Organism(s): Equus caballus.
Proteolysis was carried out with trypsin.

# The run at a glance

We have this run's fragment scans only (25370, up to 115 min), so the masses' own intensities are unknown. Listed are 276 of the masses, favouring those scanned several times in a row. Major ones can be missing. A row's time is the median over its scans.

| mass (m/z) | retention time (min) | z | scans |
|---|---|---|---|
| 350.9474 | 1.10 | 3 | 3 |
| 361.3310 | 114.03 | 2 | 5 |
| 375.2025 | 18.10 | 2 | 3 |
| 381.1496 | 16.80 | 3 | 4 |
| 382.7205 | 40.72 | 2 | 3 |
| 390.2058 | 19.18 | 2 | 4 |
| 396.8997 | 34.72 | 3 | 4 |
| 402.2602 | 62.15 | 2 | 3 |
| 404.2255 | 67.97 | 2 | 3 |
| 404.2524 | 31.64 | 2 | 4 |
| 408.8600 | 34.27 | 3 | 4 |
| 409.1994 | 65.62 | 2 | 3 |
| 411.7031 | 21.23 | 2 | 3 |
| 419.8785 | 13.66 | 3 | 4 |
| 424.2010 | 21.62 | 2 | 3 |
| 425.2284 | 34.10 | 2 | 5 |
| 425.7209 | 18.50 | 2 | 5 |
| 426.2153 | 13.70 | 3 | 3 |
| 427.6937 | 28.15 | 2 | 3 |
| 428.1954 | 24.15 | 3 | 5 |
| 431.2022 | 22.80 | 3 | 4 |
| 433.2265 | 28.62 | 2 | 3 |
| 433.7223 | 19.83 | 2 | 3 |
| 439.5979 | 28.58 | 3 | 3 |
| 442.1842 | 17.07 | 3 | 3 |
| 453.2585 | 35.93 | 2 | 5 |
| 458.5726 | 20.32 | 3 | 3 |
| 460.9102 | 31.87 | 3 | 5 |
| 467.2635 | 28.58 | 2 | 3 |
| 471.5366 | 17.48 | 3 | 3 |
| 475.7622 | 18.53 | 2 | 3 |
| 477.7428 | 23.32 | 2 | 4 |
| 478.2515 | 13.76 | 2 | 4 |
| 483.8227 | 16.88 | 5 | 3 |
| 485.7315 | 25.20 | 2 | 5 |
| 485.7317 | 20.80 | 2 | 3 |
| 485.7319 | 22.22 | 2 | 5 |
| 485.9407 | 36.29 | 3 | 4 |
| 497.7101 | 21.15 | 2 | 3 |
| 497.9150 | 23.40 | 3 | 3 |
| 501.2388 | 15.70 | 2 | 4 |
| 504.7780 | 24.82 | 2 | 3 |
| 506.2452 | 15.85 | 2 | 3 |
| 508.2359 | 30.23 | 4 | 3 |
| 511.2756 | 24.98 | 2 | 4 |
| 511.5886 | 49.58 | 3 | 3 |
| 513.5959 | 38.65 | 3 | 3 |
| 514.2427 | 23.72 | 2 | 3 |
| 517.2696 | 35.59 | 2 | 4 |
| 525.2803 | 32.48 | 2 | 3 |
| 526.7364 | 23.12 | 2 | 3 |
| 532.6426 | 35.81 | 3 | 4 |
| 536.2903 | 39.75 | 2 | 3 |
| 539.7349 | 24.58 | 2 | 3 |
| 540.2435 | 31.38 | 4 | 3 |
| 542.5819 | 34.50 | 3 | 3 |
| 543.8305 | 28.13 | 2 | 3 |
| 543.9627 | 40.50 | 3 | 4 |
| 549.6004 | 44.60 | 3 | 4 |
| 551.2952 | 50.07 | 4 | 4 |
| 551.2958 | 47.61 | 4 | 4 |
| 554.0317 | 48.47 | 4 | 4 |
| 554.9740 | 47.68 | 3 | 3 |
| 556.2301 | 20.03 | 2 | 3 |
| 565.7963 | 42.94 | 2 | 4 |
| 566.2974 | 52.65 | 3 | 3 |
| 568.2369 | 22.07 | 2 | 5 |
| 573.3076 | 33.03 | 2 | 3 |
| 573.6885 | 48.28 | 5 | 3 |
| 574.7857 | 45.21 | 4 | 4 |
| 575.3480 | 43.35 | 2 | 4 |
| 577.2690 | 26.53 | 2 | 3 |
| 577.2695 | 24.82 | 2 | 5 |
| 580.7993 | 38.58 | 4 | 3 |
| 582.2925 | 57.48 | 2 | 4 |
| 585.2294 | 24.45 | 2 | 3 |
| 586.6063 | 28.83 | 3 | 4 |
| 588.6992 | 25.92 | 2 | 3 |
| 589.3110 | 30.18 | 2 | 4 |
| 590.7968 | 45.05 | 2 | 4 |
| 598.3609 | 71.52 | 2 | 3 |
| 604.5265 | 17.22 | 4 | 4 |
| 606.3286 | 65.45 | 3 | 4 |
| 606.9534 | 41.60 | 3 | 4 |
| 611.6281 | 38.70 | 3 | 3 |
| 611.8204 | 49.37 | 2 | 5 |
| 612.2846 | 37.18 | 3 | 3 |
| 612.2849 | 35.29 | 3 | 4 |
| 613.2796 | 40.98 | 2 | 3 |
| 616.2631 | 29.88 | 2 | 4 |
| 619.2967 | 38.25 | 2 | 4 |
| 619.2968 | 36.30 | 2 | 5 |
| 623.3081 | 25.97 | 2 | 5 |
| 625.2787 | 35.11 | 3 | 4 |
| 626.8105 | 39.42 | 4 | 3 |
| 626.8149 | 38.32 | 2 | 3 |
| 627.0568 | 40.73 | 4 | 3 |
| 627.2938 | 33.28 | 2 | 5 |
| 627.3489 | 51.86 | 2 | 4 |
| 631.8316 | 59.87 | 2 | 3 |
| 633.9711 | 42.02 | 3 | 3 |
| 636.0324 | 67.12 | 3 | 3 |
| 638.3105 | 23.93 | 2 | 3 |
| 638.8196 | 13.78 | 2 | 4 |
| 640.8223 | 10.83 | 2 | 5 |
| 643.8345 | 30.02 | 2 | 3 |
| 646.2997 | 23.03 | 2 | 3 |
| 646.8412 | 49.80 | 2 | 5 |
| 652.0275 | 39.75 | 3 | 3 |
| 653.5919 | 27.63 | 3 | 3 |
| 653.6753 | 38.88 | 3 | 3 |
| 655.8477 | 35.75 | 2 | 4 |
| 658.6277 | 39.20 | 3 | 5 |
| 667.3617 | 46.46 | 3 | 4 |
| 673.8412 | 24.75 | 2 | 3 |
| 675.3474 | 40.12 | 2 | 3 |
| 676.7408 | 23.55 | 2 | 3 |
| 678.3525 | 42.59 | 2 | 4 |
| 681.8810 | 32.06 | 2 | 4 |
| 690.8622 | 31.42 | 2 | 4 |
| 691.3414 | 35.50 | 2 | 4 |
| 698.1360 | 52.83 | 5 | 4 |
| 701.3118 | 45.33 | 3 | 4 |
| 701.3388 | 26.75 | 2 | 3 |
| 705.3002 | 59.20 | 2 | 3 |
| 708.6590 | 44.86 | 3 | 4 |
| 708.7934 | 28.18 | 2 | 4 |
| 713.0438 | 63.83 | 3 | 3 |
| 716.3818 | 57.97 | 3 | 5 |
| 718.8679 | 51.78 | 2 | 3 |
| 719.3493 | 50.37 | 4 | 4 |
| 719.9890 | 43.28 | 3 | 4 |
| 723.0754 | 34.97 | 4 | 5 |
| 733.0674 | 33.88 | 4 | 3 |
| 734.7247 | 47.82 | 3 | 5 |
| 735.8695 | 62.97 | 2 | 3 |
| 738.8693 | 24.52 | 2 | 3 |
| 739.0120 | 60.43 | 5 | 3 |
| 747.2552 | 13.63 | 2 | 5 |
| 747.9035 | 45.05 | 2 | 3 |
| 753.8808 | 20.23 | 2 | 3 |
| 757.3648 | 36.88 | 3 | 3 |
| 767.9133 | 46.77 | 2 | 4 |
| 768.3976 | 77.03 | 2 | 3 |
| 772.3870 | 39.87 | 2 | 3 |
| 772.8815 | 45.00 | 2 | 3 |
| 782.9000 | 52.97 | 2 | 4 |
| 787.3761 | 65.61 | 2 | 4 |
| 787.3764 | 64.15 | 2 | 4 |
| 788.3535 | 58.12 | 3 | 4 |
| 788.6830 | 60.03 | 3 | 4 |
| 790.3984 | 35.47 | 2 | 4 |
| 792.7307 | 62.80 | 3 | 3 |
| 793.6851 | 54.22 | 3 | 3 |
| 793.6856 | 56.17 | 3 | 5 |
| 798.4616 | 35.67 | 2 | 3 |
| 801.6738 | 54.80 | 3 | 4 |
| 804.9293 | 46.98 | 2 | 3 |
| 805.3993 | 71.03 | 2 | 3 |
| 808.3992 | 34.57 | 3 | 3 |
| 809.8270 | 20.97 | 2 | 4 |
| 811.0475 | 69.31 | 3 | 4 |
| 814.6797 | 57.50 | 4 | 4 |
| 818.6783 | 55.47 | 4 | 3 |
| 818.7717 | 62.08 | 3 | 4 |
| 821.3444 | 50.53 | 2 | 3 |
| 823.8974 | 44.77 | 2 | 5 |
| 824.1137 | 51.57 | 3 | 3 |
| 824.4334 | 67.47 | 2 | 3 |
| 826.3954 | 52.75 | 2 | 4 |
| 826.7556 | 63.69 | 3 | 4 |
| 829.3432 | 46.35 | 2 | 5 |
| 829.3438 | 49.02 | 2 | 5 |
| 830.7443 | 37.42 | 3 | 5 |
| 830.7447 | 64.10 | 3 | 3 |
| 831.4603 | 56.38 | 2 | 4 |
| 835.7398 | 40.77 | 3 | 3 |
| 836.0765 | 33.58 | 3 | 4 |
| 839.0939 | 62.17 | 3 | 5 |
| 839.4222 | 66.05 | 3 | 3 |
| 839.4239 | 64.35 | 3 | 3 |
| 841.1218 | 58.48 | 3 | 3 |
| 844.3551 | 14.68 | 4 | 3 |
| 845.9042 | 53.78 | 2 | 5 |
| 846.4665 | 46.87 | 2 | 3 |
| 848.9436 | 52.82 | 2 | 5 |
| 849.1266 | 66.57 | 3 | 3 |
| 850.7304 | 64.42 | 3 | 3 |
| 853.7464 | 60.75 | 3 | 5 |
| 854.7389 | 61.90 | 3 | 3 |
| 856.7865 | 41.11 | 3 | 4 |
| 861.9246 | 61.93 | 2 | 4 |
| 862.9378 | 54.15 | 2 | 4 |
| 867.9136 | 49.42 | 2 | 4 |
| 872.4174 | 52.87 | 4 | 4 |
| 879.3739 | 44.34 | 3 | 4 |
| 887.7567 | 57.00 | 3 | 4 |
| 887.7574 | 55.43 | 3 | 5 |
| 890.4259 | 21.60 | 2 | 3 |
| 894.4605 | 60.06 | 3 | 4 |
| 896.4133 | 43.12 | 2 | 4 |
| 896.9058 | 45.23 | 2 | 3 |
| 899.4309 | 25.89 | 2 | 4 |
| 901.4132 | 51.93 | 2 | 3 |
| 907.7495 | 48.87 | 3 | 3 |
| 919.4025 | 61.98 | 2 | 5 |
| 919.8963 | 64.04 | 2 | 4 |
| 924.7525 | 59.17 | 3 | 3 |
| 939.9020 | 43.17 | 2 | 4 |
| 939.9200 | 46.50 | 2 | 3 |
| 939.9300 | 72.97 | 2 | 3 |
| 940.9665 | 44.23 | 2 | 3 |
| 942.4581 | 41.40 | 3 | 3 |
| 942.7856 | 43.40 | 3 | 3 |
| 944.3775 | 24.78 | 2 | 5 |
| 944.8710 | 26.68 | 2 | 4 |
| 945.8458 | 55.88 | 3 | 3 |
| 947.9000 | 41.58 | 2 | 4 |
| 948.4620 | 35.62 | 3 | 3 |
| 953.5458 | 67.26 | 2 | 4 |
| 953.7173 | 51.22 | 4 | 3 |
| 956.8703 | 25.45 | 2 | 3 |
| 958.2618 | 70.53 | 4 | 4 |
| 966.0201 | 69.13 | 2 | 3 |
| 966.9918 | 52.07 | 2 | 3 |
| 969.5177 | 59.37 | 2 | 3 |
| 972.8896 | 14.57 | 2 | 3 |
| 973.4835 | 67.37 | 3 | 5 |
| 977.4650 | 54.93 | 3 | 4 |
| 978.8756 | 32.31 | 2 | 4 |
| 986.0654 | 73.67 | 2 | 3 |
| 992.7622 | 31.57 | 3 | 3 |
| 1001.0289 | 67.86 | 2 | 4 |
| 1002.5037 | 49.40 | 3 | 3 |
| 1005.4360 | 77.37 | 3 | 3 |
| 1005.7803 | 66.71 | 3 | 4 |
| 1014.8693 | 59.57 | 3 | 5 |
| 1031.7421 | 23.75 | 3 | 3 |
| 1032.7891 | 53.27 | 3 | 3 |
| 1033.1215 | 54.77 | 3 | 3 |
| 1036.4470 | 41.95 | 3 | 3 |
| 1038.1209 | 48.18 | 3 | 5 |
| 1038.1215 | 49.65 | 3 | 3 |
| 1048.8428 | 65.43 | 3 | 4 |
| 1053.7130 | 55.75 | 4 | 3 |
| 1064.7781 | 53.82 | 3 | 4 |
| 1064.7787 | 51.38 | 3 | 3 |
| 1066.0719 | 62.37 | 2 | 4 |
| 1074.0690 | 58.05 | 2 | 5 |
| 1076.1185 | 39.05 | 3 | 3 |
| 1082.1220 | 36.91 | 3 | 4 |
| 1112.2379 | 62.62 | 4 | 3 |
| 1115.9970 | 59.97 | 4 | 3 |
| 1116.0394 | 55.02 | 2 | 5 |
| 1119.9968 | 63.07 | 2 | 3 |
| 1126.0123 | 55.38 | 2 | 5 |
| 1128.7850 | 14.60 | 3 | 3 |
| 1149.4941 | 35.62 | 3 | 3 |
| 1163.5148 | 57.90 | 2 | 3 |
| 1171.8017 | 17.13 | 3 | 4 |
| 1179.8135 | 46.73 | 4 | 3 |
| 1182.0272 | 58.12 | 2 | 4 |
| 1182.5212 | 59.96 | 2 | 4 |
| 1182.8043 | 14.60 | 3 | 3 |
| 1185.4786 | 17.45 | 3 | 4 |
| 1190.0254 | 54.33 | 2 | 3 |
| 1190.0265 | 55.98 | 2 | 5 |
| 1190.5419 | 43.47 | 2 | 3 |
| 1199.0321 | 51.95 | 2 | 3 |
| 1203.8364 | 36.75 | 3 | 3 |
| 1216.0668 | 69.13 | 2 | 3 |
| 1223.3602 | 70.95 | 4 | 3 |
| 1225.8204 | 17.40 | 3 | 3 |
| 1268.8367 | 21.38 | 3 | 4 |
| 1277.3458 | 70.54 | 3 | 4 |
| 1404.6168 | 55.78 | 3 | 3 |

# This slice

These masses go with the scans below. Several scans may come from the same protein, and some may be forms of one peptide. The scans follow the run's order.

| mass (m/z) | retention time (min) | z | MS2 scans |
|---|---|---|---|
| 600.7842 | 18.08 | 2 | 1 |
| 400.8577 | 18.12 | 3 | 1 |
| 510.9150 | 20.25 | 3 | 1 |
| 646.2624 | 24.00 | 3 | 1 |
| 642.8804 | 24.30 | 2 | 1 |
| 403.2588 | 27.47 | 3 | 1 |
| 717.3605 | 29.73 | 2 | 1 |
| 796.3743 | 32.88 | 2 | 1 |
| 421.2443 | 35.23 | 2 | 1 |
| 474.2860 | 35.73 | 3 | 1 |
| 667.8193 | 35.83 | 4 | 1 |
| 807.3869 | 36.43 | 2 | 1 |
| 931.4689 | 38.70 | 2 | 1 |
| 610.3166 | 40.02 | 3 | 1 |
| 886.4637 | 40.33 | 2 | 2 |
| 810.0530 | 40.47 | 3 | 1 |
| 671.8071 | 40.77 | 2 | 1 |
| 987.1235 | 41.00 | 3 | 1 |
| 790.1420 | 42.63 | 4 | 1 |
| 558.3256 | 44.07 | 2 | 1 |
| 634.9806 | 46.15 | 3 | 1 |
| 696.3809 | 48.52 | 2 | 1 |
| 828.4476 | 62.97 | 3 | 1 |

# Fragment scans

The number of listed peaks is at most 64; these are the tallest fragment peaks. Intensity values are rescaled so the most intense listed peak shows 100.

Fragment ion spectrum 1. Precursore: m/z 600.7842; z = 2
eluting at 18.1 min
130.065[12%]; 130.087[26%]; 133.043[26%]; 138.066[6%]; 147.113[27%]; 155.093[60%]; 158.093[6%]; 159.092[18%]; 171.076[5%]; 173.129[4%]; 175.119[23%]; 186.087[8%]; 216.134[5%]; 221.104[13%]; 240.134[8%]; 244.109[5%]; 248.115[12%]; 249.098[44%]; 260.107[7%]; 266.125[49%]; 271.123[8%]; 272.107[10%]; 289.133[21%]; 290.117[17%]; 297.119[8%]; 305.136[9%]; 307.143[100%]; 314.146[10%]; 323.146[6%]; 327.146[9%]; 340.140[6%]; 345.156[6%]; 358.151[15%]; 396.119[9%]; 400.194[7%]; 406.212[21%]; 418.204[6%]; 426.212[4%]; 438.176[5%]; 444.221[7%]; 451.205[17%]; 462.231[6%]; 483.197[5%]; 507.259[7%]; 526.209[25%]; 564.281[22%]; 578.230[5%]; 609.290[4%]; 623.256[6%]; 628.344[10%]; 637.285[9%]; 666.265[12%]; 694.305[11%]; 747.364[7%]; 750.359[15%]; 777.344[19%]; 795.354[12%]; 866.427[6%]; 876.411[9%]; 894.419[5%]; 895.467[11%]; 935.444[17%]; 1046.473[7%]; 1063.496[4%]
Fragment matches: 147.113 [y1], 307.143 [y2], 406.212 [y3], 507.259 [y4], 564.281 [y5], 750.359 [y6], 935.444 [y8], 1063.496 [y9], 266.125 [b2], 323.146 [b3], 451.205 [b4], 637.285 [b5], 694.305 [b6], 795.354 [b7], 894.419 [b8], 130.087 [y1-17], 289.133 [y2-18], 290.117 [y2-17], 1046.473 [y9-17], 248.115 [b2-18], 249.098 [b2-17], 305.136 [b3-18], 777.344 [b7-18], 876.411 [b8-18], 609.290 [a5], 866.427 [a8], 158.093 [int. QG-28], 186.087 [int. QG], 244.109 [int. WG], 260.107 [int. VC(cam)], 314.146 [int. QGQ], 327.146 [int. WGT-18], 345.156 [int. WGT], 444.221 [int. WGTV], 133.043 [Imm-C(cam)], 159.092 [Imm-W]
Suggested sequence: HQGQWGTVC(cam)K [0.99]
Protein: CD5 molecule like (CD5L, A0A9L0TP99)

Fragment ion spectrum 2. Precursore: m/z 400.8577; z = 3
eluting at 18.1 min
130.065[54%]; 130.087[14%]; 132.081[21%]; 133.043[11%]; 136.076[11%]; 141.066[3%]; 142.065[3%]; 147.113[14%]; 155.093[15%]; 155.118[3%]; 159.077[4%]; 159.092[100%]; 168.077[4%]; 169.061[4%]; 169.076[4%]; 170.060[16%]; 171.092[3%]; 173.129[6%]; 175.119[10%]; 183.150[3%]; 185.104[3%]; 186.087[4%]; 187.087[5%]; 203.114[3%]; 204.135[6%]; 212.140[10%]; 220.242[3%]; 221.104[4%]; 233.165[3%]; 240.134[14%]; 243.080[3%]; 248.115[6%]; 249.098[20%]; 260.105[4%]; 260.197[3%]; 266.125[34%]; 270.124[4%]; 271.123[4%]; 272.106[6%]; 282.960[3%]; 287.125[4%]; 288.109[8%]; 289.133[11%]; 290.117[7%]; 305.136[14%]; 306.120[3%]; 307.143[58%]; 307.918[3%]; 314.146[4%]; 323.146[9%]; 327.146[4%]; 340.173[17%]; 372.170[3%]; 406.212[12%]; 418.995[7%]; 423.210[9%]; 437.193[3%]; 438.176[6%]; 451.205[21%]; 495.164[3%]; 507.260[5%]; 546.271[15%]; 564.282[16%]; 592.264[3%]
The same neutral mass as scan 1, in a different charge state and at about the same time. Recurring here: scan 1's b2, b3, b4, y1, y2, y3, y4 and y5.
Fragment matches: 147.113 [y1], 307.143 [y2], 406.212 [y3], 507.260 [y4], 564.282 [y5], 266.125 [b2], 323.146 [b3], 451.205 [b4], 130.087 [y1-17], 289.133 [y2-18], 290.117 [y2-17], 546.271 [y5-18], 248.115 [b2-18], 249.098 [b2-17], 305.136 [b3-18], 306.120 [b3-17], 423.210 [a4], 141.066 [int. GT-18], 159.077 [int. GT], 186.087 [int. QG], 260.105 [int. VC(cam)], 314.146 [int. QGQ], 133.043 [Imm-C(cam)], 159.092 [Imm-W]
Suggested sequence: HQGQWGTVC(cam)K [0.99]
Protein: CD5 molecule like (CD5L, A0A9L0TP99)

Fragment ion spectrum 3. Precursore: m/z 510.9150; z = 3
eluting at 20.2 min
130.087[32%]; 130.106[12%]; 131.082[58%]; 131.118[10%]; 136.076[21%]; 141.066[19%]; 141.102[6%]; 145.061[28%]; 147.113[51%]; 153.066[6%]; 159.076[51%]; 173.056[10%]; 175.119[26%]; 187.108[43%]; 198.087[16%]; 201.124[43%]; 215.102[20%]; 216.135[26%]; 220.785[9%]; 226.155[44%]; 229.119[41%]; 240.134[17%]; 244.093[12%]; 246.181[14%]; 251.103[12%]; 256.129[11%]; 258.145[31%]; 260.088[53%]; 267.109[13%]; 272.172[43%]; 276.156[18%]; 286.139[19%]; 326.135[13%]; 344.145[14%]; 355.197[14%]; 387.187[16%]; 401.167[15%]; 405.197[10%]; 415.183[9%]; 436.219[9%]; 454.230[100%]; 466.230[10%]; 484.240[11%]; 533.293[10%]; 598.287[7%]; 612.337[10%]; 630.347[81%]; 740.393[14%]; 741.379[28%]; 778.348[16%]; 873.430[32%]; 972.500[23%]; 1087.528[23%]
Fragment matches: 147.113 [y1], 276.156 [y2], 405.197 [y3], 533.293 [y4], 630.347 [y5], 873.430 [y7], 972.500 [y8], 1087.528 [y9], 159.076 [b2], 130.087 [y1-17], 258.145 [y2-18], 387.187 [y3-18], 612.337 [y5-18], 740.393 [y6-18], 741.379 [y6-17], 141.066 [b2-18], 198.087 [b3-18], 131.082 [a2], 145.061 [int. SG], 173.056 [int. GD], 187.108 [int. DV-28], 201.124 [int. DL-28], 215.102 [int. DV], 226.155 [int. PK], 229.119 [int. DL], 244.093 [int. DQ], 260.088 [int. SGD], 286.139 [int. GDL], 344.145 [int. DLD], 355.197 [int. PKE], 401.167 [int. GDLD], 484.240 [int. PKEE]
Suggested sequence: ASGDLDVDQPKEEK [0.99]
Protein: Latent-transforming growth factor beta-binding protein 1 (LTBP1, F6W6E8)

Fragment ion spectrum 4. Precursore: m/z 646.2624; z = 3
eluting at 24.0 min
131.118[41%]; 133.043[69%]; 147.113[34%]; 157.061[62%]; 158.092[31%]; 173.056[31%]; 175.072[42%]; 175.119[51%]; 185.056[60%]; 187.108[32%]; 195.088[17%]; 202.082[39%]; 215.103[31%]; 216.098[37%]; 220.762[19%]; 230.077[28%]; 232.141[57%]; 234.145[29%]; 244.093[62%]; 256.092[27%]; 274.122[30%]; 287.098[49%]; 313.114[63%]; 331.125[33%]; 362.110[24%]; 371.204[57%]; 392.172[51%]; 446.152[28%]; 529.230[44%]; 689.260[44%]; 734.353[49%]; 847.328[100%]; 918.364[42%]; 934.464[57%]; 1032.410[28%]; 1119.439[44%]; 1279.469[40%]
Fragment matches: no assignments
Suggested sequence: unassigned

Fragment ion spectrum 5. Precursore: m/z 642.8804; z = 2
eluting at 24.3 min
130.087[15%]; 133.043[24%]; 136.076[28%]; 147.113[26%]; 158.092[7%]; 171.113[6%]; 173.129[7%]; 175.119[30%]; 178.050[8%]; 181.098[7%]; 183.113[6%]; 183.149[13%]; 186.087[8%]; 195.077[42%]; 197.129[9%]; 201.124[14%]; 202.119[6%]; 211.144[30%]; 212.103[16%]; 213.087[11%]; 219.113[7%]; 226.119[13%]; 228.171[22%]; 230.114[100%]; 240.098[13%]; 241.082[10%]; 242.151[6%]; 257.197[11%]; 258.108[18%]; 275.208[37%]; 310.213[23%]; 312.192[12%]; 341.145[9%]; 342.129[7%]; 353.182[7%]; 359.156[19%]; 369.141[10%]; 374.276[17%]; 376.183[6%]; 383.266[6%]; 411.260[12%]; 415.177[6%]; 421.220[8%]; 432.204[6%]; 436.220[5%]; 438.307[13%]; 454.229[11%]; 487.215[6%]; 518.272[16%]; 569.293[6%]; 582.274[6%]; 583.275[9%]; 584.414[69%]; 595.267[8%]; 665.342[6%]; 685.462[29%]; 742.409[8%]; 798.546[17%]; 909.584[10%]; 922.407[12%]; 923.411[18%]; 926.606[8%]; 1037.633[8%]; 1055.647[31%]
Fragment matches: 147.113 [y1], 275.208 [y2], 374.276 [y3], 584.414 [y5], 685.462 [y6], 798.546 [y7], 926.606 [y8], 1055.647 [y9], 230.114 [b2], 359.156 [b3], 487.215 [b4], 130.087 [y1-17], 257.197 [y2-18], 909.584 [y8-17], 1037.633 [y9-18], 212.103 [b2-18], 213.087 [b2-17], 341.145 [b3-18], 342.129 [b3-17], 583.275 [b5-17], 202.119 [a2], 183.149 [int. PL-28], 211.144 [int. PL], 228.171 [int. VK], 240.098 [int. QE-18], 242.151 [int. QL], 258.108 [int. QE], 310.213 [int. PLV], 312.192 [int. LTP], 411.260 [int. TPLV], 438.307 [int. PLVK]
Suggested sequence: TQEQLTPLVKK [0.99]
Protein: Apolipoprotein A-II (APOA2, P83704)

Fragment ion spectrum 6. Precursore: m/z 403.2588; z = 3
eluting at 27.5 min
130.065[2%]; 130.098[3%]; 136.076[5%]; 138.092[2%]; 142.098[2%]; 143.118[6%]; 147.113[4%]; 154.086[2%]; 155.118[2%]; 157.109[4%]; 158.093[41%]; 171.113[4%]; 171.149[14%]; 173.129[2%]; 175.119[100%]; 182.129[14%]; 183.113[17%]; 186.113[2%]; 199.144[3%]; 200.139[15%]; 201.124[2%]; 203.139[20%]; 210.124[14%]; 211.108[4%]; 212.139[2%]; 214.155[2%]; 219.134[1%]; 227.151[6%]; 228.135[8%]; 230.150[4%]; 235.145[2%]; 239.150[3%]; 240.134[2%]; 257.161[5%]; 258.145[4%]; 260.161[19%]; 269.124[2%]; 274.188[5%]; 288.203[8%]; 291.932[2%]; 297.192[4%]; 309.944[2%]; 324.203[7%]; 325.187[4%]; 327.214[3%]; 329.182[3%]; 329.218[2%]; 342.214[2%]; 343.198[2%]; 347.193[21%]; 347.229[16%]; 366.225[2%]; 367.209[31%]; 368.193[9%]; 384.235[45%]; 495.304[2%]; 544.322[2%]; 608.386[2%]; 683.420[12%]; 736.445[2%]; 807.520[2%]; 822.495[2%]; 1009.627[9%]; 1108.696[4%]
Fragment matches: 175.119 [y1], 274.188 [y2], 683.420 [y6], 342.214 [y6^2+], 1009.627 [y9], 1108.696 [y10], 199.144 [b2], 157.109 [y1-18], 158.093 [y1-17], 257.161 [y2-17], 384.235 [y3-18], 822.495 [y7-17], 171.149 [a2], 327.214 [int. AVR]
Suggested sequence: VVAVRPAIQVR [0.98]
Protein: Chondroitin sulfate proteoglycan 4 (CSPG4, F6T201)

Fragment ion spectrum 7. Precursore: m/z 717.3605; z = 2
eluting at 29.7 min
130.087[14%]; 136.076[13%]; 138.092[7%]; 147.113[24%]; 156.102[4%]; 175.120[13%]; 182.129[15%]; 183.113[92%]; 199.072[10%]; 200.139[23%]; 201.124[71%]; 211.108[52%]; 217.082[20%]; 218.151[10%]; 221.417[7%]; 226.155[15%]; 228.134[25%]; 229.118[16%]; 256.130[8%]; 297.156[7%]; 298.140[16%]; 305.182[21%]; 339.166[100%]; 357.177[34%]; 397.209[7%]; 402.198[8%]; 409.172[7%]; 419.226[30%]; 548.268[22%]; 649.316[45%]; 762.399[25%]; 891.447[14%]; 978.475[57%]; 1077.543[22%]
Fragment matches: 147.113 [y1], 218.151 [y2], 305.182 [y3], 419.226 [y4], 548.268 [y5], 649.316 [y6], 762.399 [y7], 891.447 [y8], 978.475 [y9], 1077.543 [y10], 229.118 [b2], 357.177 [b3], 130.087 [y1-17], 200.139 [y2-18], 402.198 [y4-17], 211.108 [b2-18], 339.166 [b3-18], 201.124 [a2], 199.072 [int. SE-18], 217.082 [int. SE], 228.134 [int. VQ]
Suggested sequence: EVQVSEITENSAK [0.99]
Protein: Collagen alpha-3(VI) chain (COL6A3, A0A5F5PTP6)

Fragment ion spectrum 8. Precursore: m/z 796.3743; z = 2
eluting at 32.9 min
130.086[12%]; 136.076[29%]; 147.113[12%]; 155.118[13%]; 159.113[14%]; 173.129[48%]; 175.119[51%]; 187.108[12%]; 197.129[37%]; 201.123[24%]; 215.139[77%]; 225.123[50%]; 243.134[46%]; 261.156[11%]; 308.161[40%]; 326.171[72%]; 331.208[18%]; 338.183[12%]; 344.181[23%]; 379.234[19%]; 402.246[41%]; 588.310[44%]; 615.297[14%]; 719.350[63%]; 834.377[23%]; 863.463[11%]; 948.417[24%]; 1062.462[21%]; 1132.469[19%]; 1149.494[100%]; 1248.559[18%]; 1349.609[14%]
Fragment matches: 175.119 [y1], 331.208 [y3], 402.246 [y4], 588.310 [y6], 719.350 [y7], 834.377 [y8], 948.417 [y9], 1062.462 [y10], 1149.494 [y11], 1248.559 [y12], 1349.609 [y13], 243.134 [b2], 344.181 [b3], 1132.469 [y11-17], 225.123 [b2-18], 326.171 [b3-18], 215.139 [a2], 159.113 [int. VS-28], 173.129 [int. TV-28], 187.108 [int. VS], 201.123 [int. TV]
Suggested sequence: ELTVSNNDMGEAGVR [0.99]
Protein: Ribonuclease inhibitor (RNH1, A0A3Q2GW51)

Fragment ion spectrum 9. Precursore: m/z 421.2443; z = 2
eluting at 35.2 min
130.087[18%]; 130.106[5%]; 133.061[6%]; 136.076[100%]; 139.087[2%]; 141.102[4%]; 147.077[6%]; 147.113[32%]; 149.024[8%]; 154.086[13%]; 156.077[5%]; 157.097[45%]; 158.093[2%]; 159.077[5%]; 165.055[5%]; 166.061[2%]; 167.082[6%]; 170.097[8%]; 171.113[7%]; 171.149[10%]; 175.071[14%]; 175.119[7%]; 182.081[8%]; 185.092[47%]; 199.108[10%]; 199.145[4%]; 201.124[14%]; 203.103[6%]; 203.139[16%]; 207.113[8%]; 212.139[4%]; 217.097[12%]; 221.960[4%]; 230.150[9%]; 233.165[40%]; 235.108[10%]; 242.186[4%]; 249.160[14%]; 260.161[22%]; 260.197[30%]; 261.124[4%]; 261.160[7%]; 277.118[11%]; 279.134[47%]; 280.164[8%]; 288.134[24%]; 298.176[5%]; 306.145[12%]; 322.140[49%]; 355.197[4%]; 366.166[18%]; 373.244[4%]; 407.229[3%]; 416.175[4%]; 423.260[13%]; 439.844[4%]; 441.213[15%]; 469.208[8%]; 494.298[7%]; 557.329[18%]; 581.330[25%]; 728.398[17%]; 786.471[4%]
Fragment matches: 147.113 [y1], 260.197 [y2], 423.260 [y3], 494.298 [y4], 581.330 [y5], 728.398 [y6], 261.160 [b2], 130.087 [y1-17], 242.186 [y2-18], 233.165 [a2], 288.134 [int. FSA-18], 306.145 [int. FSA], 322.140 [int. SAY], 469.208 [int. FSAY], 136.076 [Imm-Y]
Suggested sequence: IFSAYIK [0.95]
Protein: Actin related protein 2/3 complex subunit 1B (ARPC1B, F6RKT2)

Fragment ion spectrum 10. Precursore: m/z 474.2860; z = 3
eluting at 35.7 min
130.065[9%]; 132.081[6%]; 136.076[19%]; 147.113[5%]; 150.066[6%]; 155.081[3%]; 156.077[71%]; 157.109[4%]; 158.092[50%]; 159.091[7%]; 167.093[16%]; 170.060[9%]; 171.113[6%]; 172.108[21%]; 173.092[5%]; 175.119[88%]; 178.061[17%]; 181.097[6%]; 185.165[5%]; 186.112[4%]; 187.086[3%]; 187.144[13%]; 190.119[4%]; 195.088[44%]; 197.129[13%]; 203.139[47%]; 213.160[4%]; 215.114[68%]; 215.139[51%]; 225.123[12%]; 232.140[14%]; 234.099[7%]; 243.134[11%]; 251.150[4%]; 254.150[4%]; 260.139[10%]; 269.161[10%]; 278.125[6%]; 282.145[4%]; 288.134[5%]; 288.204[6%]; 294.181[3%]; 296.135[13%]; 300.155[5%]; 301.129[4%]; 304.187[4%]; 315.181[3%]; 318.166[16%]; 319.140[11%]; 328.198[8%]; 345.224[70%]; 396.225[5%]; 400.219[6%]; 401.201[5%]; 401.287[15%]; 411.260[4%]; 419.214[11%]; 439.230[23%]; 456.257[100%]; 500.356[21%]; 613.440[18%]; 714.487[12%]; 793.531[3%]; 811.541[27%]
Fragment matches: 175.119 [y1], 288.204 [y2], 401.287 [y3], 500.356 [y4], 613.440 [y5], 714.487 [y6], 811.541 [y7], 195.088 [b2], 296.135 [b3], 157.109 [y1-18], 158.092 [y1-17], 793.531 [y7-18], 278.125 [b3-18], 167.093 [a2], 411.260 [int. PTLV], 159.091 [Imm-W]
Suggested sequence: GHTWKPTLVILR [0.99]
Protein: Actin related protein 2/3 complex subunit 1B (ARPC1B, F6RKT2)

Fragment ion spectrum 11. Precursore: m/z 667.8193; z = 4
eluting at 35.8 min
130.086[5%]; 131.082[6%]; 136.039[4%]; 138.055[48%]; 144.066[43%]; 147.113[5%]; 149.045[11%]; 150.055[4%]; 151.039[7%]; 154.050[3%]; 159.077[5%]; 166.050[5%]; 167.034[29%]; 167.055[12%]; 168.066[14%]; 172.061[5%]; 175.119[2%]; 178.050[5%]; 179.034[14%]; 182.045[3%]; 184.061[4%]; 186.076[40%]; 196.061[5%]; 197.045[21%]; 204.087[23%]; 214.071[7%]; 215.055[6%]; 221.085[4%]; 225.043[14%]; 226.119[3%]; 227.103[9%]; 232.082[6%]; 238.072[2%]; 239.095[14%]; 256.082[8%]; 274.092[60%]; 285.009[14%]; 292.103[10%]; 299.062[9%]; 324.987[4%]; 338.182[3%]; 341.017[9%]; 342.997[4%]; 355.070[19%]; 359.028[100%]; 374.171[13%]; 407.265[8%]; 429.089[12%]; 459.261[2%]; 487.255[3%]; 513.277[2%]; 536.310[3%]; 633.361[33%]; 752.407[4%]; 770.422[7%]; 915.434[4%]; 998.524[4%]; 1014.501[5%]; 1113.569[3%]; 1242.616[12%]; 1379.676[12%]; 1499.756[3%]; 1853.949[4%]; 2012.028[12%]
Fragment matches: 147.113 [y1], 407.265 [y3], 536.310 [y4], 633.361 [y5], 770.422 [y6], 998.524 [y8], 1499.756 [y13], 1853.949 [y16], 159.077 [b2], 513.277 [b5], 915.434 [b9], 1014.501 [b10], 1113.569 [b11], 1242.616 [b12], 1379.676 [b13], 130.086 [y1-17], 752.407 [y6-18], 131.082 [a2], 138.055 [HexNAc fragment], 144.066 [HexNAc fragment], 168.066 [HexNAc-2H2O], 186.076 [HexNAc-H2O], 204.087 [HexNAc], 274.092 [NeuAc-H2O], 292.103 [NeuAc], 2012.028 [Y0], 227.103 [int. PE], 374.171 [int. PEF], 487.255 [int. PEFL]
Suggested sequence: ASPTRPSSMVVEHPEFLK + O-linked sugar of composition HexNAc1Hex1NeuAc1 (+656.228 Da) (site open) [0.90]
Protein: Gelsolin (GSN, A0A9L0TSS0)

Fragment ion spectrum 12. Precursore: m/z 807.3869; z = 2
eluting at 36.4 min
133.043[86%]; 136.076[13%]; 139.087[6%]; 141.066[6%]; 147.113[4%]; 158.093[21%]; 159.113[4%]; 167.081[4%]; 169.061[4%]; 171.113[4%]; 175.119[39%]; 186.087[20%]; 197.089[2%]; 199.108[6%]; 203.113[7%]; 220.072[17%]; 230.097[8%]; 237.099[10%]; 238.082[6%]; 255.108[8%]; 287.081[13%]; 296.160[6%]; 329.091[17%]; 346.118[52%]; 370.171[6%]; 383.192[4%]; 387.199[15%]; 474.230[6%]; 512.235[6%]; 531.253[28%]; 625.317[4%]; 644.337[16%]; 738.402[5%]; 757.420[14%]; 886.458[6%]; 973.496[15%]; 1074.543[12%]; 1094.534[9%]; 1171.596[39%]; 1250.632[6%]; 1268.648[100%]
Fragment matches: 175.119 [y1], 387.199 [y3], 474.230 [y4], 531.253 [y5], 644.337 [y6], 757.420 [y7], 886.458 [y8], 973.496 [y9], 1074.543 [y10], 1171.596 [y11], 1268.648 [y12], 186.087 [b2], 346.118 [b3], 370.171 [y3-17], 1250.632 [y12-18], 169.061 [b2-17], 329.091 [b3-17], 158.093 [a2], 171.113 [int. LG], 199.108 [int. PT], 296.160 [int. PPT], 383.192 [int. PPTS], 512.235 [int. PPTSE], 625.317 [int. PPTSEL], 133.043 [Imm-C(cam)]
Suggested sequence: NAC(cam)PPTSELLGSPDR [0.99]
Protein: Glutathione peroxidase (GPX3, A0A9L0SW24)

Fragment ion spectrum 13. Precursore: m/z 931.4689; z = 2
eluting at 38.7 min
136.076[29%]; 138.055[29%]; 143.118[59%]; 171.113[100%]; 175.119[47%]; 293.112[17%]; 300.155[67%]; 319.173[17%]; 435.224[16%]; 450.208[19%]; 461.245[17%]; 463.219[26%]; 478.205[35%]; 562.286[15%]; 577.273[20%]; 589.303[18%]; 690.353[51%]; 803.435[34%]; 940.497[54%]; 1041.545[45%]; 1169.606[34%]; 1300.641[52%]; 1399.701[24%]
Fragment matches: 175.119 [y1], 319.173 [y3], 461.245 [y5], 589.303 [y6], 690.353 [y7], 803.435 [y8], 940.497 [y9], 1041.545 [y10], 1169.606 [y11], 1300.641 [y12], 1399.701 [y13], 171.113 [b2], 300.155 [b3], 463.219 [b4], 562.286 [b5], 143.118 [a2], 435.224 [a4], 293.112 [int. EY], 136.076 [Imm-Y]
Suggested sequence: GLEYVMQTHLTQAAGSR [0.99]
Protein: Collagen alpha-3(VI) chain (COL6A3, A0A5F5PTP6)

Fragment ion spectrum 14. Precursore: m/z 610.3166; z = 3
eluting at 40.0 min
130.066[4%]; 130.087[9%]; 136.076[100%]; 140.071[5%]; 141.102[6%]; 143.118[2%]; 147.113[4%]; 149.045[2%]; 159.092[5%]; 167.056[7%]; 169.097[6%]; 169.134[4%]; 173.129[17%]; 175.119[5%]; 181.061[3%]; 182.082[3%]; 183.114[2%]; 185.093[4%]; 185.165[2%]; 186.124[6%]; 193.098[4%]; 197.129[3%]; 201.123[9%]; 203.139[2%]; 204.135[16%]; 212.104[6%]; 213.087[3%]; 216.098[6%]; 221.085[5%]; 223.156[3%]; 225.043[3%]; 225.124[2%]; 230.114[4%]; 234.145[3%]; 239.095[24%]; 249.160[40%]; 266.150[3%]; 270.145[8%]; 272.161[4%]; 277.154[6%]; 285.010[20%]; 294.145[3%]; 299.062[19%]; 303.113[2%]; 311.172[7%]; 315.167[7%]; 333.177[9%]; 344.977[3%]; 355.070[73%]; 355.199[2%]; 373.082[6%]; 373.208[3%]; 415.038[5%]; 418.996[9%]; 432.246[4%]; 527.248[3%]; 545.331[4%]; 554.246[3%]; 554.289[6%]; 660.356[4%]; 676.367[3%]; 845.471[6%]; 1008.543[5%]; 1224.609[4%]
Fragment matches: 147.113 [y1], 333.177 [y2], 432.246 [y3], 545.331 [y4], 660.356 [y5], 845.471 [y7], 1008.543 [y8], 1224.609 [y10], 277.154 [b2], 130.087 [y1-17], 315.167 [y2-18], 249.160 [a2], 136.076 [Imm-Y]
Suggested sequence: YLQTVTDYGKDLVE(cam)K [0.50] or YLQTVTDYGKDLVEK(cam) [0.25]
Protein: Apolipoprotein A-II (APOA2, P83704), if the peptide is right

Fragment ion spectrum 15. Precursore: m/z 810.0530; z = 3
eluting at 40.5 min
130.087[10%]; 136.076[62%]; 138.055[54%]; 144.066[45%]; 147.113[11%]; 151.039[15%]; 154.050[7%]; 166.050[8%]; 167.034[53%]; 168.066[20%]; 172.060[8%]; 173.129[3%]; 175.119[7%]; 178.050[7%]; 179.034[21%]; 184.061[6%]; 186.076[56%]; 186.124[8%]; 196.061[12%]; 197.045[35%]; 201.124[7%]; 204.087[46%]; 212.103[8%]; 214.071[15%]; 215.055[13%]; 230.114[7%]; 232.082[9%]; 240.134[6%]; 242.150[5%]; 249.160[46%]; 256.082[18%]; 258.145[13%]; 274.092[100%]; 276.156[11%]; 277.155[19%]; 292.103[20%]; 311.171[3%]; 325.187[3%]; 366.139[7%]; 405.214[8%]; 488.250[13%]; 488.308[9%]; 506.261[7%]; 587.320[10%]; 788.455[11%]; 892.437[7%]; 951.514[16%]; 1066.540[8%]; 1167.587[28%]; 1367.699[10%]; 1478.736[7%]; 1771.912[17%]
Fragment matches: 147.113 [y1], 276.156 [y2], 488.308 [y4], 788.455 [y7], 951.514 [y8], 1066.540 [y9], 1167.587 [y10], 1367.699 [y12], 277.155 [b2], 405.214 [b3], 506.261 [b4], 130.087 [y1-17], 258.145 [y2-18], 488.250 [b4-18], 587.320 [b5-18], 249.160 [a2], 138.055 [HexNAc fragment], 144.066 [HexNAc fragment], 168.066 [HexNAc-2H2O], 186.076 [HexNAc-H2O], 204.087 [HexNAc], 274.092 [NeuAc-H2O], 292.103 [NeuAc], 366.139 [HexHexNAc], 1771.912 [Y0], 173.129 [int. TV-28], 186.124 [int. GK], 201.124 [int. TV], 212.103 [int. QT-18], 230.114 [int. QT], 242.150 [int. LQ], 136.076 [Imm-Y]
Suggested sequence: YLQTVTDYGKDLVEK, carrying O-linked sugar of composition HexNAc1Hex1NeuAc1 (+656.228 Da) at an undetermined site [0.90]
Protein: Apolipoprotein A-II (APOA2, P83704)

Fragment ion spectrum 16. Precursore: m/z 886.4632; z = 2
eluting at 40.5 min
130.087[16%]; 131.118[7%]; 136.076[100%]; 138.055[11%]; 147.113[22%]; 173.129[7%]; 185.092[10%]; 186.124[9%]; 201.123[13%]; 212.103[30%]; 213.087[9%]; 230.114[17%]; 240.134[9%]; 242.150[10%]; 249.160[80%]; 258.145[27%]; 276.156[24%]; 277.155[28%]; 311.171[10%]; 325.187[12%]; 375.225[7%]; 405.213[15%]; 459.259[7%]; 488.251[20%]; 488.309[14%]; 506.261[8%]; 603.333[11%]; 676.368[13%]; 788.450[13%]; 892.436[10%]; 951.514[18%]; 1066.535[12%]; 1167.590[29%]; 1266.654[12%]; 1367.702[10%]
Fragment matches: 147.113 [y1], 276.156 [y2], 375.225 [y3], 488.309 [y4], 603.333 [y5], 788.450 [y7], 951.514 [y8], 1066.535 [y9], 1167.590 [y10], 1266.654 [y11], 1367.702 [y12], 277.155 [b2], 405.213 [b3], 506.261 [b4], 130.087 [y1-17], 258.145 [y2-18], 488.251 [b4-18], 249.160 [a2], 173.129 [int. TV-28], 186.124 [int. GK], 201.123 [int. TV], 212.103 [int. QT-18], 230.114 [int. QT], 242.150 [int. LQ], 136.076 [Imm-Y]
Suggested sequence: YLQTVTDYGKDLVEK [0.99]
Protein: Apolipoprotein A-II (APOA2, P83704)

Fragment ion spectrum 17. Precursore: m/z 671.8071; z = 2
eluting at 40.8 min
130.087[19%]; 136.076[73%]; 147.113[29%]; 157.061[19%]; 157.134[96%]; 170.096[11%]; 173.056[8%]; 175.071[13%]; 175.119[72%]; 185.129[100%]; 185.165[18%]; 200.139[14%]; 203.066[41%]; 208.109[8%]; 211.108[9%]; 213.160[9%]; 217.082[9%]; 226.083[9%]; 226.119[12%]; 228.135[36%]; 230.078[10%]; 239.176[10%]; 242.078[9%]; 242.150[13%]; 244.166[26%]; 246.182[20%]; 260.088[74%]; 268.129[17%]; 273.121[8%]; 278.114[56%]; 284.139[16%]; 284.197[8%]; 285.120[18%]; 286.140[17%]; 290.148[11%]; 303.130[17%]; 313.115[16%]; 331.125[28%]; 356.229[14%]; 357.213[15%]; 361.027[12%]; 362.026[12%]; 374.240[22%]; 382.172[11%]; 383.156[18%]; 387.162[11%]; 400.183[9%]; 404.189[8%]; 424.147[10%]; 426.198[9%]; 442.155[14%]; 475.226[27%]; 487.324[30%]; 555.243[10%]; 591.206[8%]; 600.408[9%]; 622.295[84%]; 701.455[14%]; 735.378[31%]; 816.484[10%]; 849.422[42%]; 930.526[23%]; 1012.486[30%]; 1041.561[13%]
Fragment matches: 175.119 [y1], 290.148 [y2], 404.189 [y3], 475.226 [y4], 622.295 [y5], 735.378 [y6], 849.422 [y7], 1012.486 [y8], 203.066 [b2], 260.088 [b3], 331.125 [b4], 273.121 [y2-17], 387.162 [y3-17], 242.078 [b3-18], 313.115 [b4-18], 591.206 [b6-17], 175.071 [a2], 303.130 [a4], 136.076 [Imm-Y]
Suggested sequence: SDGAYNIFANDR [0.99]
Protein: Nidogen-1 (NID1, F6XH19)
Likely co-fragmented peptide: ALVQNDTLLQVK, charge 2, m/z 671.39; its peaks: 147.113 [y1], 185.129 [b2], 246.182 [y2], 284.197 [b3], 374.240 [y3], 487.324 [y4], 600.408 [y5], 701.455 [y6], 816.484 [y7], 930.526 [y8]

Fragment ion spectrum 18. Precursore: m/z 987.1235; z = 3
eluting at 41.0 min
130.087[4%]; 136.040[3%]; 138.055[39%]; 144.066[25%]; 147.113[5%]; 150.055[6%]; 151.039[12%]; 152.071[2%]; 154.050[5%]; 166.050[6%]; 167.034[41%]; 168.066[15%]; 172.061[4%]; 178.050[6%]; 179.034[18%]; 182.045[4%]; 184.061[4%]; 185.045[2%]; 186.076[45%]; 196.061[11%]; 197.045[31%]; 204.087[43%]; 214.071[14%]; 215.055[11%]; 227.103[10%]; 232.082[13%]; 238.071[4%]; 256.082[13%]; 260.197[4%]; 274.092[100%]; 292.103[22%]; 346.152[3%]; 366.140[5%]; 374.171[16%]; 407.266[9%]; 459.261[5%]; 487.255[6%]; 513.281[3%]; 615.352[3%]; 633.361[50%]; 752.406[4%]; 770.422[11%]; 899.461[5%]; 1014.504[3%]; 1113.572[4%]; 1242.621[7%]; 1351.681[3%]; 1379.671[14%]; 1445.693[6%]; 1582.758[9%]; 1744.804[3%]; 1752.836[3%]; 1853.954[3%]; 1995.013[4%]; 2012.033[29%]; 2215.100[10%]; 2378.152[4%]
Fragment matches: 147.113 [y1], 260.197 [y2], 407.266 [y3], 633.361 [y5], 770.422 [y6], 899.461 [y7], 1853.954 [y16], 513.281 [b5], 1014.504 [b10], 1113.572 [b11], 1242.621 [b12], 1379.671 [b13], 1752.836 [b16], 130.087 [y1-17], 615.352 [y5-18], 752.406 [y6-18], 1351.681 [a13], 138.055 [HexNAc fragment], 144.066 [HexNAc fragment], 168.066 [HexNAc-2H2O], 186.076 [HexNAc-H2O], 204.087 [HexNAc], 274.092 [NeuAc-H2O], 292.103 [NeuAc], 366.140 [HexHexNAc], 2012.033 [Y0], 2215.100 [Y1], 227.103 [int. PE], 374.171 [int. PEF], 487.255 [int. PEFL]
Suggested sequence: ASPTRPSSMVVEHPEFLK with O-linked sugar of composition HexNAc1Hex1NeuAc2 (+947.323 Da) (unlocalised) [0.90]
Protein: Gelsolin (GSN, A0A9L0TSS0)

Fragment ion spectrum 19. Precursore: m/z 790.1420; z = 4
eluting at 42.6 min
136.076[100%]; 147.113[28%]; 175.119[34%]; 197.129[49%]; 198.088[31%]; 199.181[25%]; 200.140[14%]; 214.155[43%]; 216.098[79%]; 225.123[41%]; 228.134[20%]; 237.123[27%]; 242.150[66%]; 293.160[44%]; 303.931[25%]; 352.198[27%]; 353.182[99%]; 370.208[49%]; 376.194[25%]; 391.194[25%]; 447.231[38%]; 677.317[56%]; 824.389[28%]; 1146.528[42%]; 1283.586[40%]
Fragment matches: 175.119 [y1], 376.194 [y4], 447.231 [y5], 677.317 [y7], 824.389 [y8], 1146.528 [y11], 1283.586 [y12], 242.150 [b2], 370.208 [b3], 225.123 [b2-17], 352.198 [b3-18], 353.182 [b3-17], 214.155 [a2], 198.088 [int. NT-18], 200.140 [int. LN-28], 216.098 [int. NT], 228.134 [int. LN], 136.076 [Imm-Y]
Suggested sequence: QLQLQGGSGLNTGSALSYVHANHFTEAGGSR [0.90]
Protein: Collagen alpha-3(VI) chain (COL6A3, A0A5F5PTP6)

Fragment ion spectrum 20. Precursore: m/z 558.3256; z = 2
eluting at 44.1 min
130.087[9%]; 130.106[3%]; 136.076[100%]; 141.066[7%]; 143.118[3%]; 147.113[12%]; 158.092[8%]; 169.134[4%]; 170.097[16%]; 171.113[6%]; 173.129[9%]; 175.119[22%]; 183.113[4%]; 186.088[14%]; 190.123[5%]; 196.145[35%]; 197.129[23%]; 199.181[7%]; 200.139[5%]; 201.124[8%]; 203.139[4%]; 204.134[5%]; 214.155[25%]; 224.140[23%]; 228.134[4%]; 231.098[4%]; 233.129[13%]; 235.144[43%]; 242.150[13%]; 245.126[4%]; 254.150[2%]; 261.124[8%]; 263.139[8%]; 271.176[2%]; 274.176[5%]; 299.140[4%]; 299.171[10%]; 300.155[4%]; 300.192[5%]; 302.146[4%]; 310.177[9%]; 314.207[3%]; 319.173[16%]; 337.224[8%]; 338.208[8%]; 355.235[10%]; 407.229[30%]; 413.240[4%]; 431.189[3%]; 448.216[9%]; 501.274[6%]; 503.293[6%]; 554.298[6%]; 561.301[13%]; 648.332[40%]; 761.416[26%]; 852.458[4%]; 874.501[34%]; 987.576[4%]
Fragment matches: 175.119 [y1], 319.173 [y3], 448.216 [y4], 561.301 [y5], 648.332 [y6], 761.416 [y7], 874.501 [y8], 987.576 [y9], 242.150 [b2], 355.235 [b3], 158.092 [y1-17], 245.126 [y2-17], 302.146 [y3-17], 431.189 [y4-17], 224.140 [b2-18], 337.224 [b3-18], 338.208 [b3-17], 214.155 [a2], 300.155 [int. LEG], 314.207 [int. LLS]
Suggested sequence: QLLLSLEGSR [0.99]
Protein: Chondroitin sulfate proteoglycan 4 (CSPG4, F6T201)

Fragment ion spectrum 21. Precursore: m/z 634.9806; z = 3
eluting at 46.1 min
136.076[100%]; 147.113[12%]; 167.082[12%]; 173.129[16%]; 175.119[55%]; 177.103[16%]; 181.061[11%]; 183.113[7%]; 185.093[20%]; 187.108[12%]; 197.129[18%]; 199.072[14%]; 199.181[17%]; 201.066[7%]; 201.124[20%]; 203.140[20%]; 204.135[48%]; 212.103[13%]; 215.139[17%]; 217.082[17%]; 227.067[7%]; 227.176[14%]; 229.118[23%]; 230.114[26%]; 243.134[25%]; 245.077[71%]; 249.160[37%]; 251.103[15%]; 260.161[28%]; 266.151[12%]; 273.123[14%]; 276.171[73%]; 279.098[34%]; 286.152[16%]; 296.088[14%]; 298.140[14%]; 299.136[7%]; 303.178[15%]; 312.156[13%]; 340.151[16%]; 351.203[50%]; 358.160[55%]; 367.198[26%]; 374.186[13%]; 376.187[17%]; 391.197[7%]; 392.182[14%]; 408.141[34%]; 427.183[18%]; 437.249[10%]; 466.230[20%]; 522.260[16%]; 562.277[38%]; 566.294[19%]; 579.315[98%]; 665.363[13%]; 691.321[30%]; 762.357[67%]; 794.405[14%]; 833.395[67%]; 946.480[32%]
Fragment matches: 175.119 [y1], 303.178 [y2], 562.277 [y4], 691.321 [y5], 762.357 [y6], 833.395 [y7], 946.480 [y8], 245.077 [b2], 358.160 [b3], 286.152 [y2-17], 227.067 [b2-18], 340.151 [b3-18], 427.183 [b4-18], 217.082 [a2]
Suggested sequence: EDLSPSVTQLAAEC(cam)VQR [0.99]
Protein: Nidogen-1 (NID1, F6XH19)

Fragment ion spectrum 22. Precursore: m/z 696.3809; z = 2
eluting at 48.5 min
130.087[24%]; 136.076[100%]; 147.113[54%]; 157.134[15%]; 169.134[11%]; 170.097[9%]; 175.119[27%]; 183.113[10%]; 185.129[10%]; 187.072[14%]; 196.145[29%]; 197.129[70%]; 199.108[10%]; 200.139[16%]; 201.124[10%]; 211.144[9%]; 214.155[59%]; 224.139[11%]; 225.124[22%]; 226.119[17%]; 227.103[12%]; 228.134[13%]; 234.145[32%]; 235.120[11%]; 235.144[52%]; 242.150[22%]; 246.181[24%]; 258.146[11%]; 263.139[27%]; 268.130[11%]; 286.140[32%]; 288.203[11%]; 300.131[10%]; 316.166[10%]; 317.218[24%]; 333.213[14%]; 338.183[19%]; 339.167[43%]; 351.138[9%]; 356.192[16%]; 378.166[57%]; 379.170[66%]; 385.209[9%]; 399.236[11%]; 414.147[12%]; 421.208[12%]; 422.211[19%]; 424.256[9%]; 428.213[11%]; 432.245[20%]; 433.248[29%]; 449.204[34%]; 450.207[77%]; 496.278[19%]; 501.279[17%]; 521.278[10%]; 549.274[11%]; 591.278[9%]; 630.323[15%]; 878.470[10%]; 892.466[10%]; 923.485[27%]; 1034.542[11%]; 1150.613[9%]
Fragment matches: 147.113 [y1], 234.145 [y2], 333.213 [y3], 496.278 [y4], 923.485 [y9], 1150.613 [y11], 242.150 [b2], 356.192 [b3], 130.087 [y1-17], 224.139 [b2-18], 225.124 [b2-17], 338.183 [b3-18], 339.167 [b3-17], 878.470 [b9-18], 214.155 [a2], 228.134 [int. IGG], 136.076 [Imm-Y]
Suggested sequence: QINIGGALEYVSK [0.99]
Protein: Collagen alpha-3(VI) chain (COL6A3, A0A5F5PTP6)

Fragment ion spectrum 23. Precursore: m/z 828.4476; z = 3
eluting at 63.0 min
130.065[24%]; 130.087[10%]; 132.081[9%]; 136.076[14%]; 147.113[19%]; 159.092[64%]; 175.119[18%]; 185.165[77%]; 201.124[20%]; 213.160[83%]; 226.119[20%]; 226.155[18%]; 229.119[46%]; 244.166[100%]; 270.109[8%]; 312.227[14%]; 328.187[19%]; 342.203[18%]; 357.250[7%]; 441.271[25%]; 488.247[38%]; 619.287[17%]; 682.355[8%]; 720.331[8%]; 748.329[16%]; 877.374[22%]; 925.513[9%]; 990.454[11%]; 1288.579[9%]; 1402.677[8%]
Fragment matches: 147.113 [y1], 244.166 [y2], 357.250 [y3], 925.513 [y8], 213.160 [b2], 312.227 [b3], 441.271 [b4], 130.087 [y1-17], 226.155 [y2-18], 185.165 [a2], 201.124 [int. VE-28], 229.119 [int. VE], 270.109 [int. PGD], 328.187 [int. VEV], 342.203 [int. LVE], 682.355 [int. PGDLWI], 720.331 [int. PLDHQE], 159.092 [Imm-W]
Suggested sequence: VLVEVLADPLDHQEPGDLWIPK [0.90]
Protein: Triggering receptor expressed on myeloid cells 2 (TREM2, F7D6L0)

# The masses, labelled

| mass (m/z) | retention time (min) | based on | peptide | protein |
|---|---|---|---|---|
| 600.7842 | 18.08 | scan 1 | HQGQWGTVC(cam)K | CD5L |
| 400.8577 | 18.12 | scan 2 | HQGQWGTVC(cam)K | CD5L |
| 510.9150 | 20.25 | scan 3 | ASGDLDVDQPKEEK | LTBP1 |
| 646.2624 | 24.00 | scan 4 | unknown | - |
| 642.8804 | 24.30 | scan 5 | TQEQLTPLVKK | APOA2 |
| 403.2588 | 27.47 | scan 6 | VVAVRPAIQVR | CSPG4 |
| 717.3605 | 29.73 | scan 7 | EVQVSEITENSAK | COL6A3 |
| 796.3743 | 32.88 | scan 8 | ELTVSNNDMGEAGVR | RNH1 |
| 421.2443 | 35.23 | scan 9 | IFSAYIK | ARPC1B |
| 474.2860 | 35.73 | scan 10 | GHTWKPTLVILR | ARPC1B |
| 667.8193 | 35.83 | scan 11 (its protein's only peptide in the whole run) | ASPTRPSSMVVEHPEFLK plus O-linked sugar of composition HexNAc1Hex1NeuAc1 (+656.228 Da), site not determined | GSN (rests on one peptide) |
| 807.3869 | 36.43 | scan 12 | NAC(cam)PPTSELLGSPDR | GPX3 |
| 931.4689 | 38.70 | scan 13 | GLEYVMQTHLTQAAGSR | COL6A3 |
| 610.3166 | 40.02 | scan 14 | YLQTVTDYGKDLVE(cam)K (uncertain) | APOA2, if the peptide is right |
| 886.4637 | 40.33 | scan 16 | YLQTVTDYGKDLVEK | APOA2 |
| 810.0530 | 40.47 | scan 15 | YLQTVTDYGKDLVEK + O-linked sugar of composition HexNAc1Hex1NeuAc1 (+656.228 Da) (site open) | APOA2 |
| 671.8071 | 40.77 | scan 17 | SDGAYNIFANDR | NID1 |
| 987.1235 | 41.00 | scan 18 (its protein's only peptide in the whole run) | ASPTRPSSMVVEHPEFLK and O-linked sugar of composition HexNAc1Hex1NeuAc2 (+947.323 Da), position not fixed by the fragments | GSN (rests on one peptide) |
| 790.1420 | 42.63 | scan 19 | QLQLQGGSGLNTGSALSYVHANHFTEAGGSR | COL6A3 |
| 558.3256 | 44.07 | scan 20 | QLLLSLEGSR | CSPG4 |
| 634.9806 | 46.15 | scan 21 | EDLSPSVTQLAAEC(cam)VQR | NID1 |
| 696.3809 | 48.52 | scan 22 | QINIGGALEYVSK | COL6A3 |
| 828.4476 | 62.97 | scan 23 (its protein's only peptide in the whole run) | VLVEVLADPLDHQEPGDLWIPK | TREM2 (rests on one peptide) |

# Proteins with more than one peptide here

- Scans 5, 15 and 16: 2 peptides of Apolipoprotein A-II (APOA2, P83704). These scans cover residues 14-28 and 45-55 of its 76 residues. Scan 14 may belong here too.
- Scans 6 and 20: 2 peptides of Chondroitin sulfate proteoglycan 4 (CSPG4, F6T201). These scans cover residues 661-671 and 1584-1593 of its 2326 residues.
- Scans 7, 13, 19 and 22: 4 peptides of Collagen alpha-3(VI) chain (COL6A3, A0A5F5PTP6). These scans cover residues 227-243, 814-844, 1415-1427 and 3090-3102 of its 3273 residues.
- Scans 9 and 10: 2 peptides of Actin related protein 2/3 complex subunit 1B (ARPC1B, F6RKT2). These scans cover residues 83-94 and 168-174 of its 422 residues.
- Scans 17 and 21: 2 peptides of Nidogen-1 (NID1, F6XH19). These scans cover residues 146-162 and 254-265 of its 1266 residues.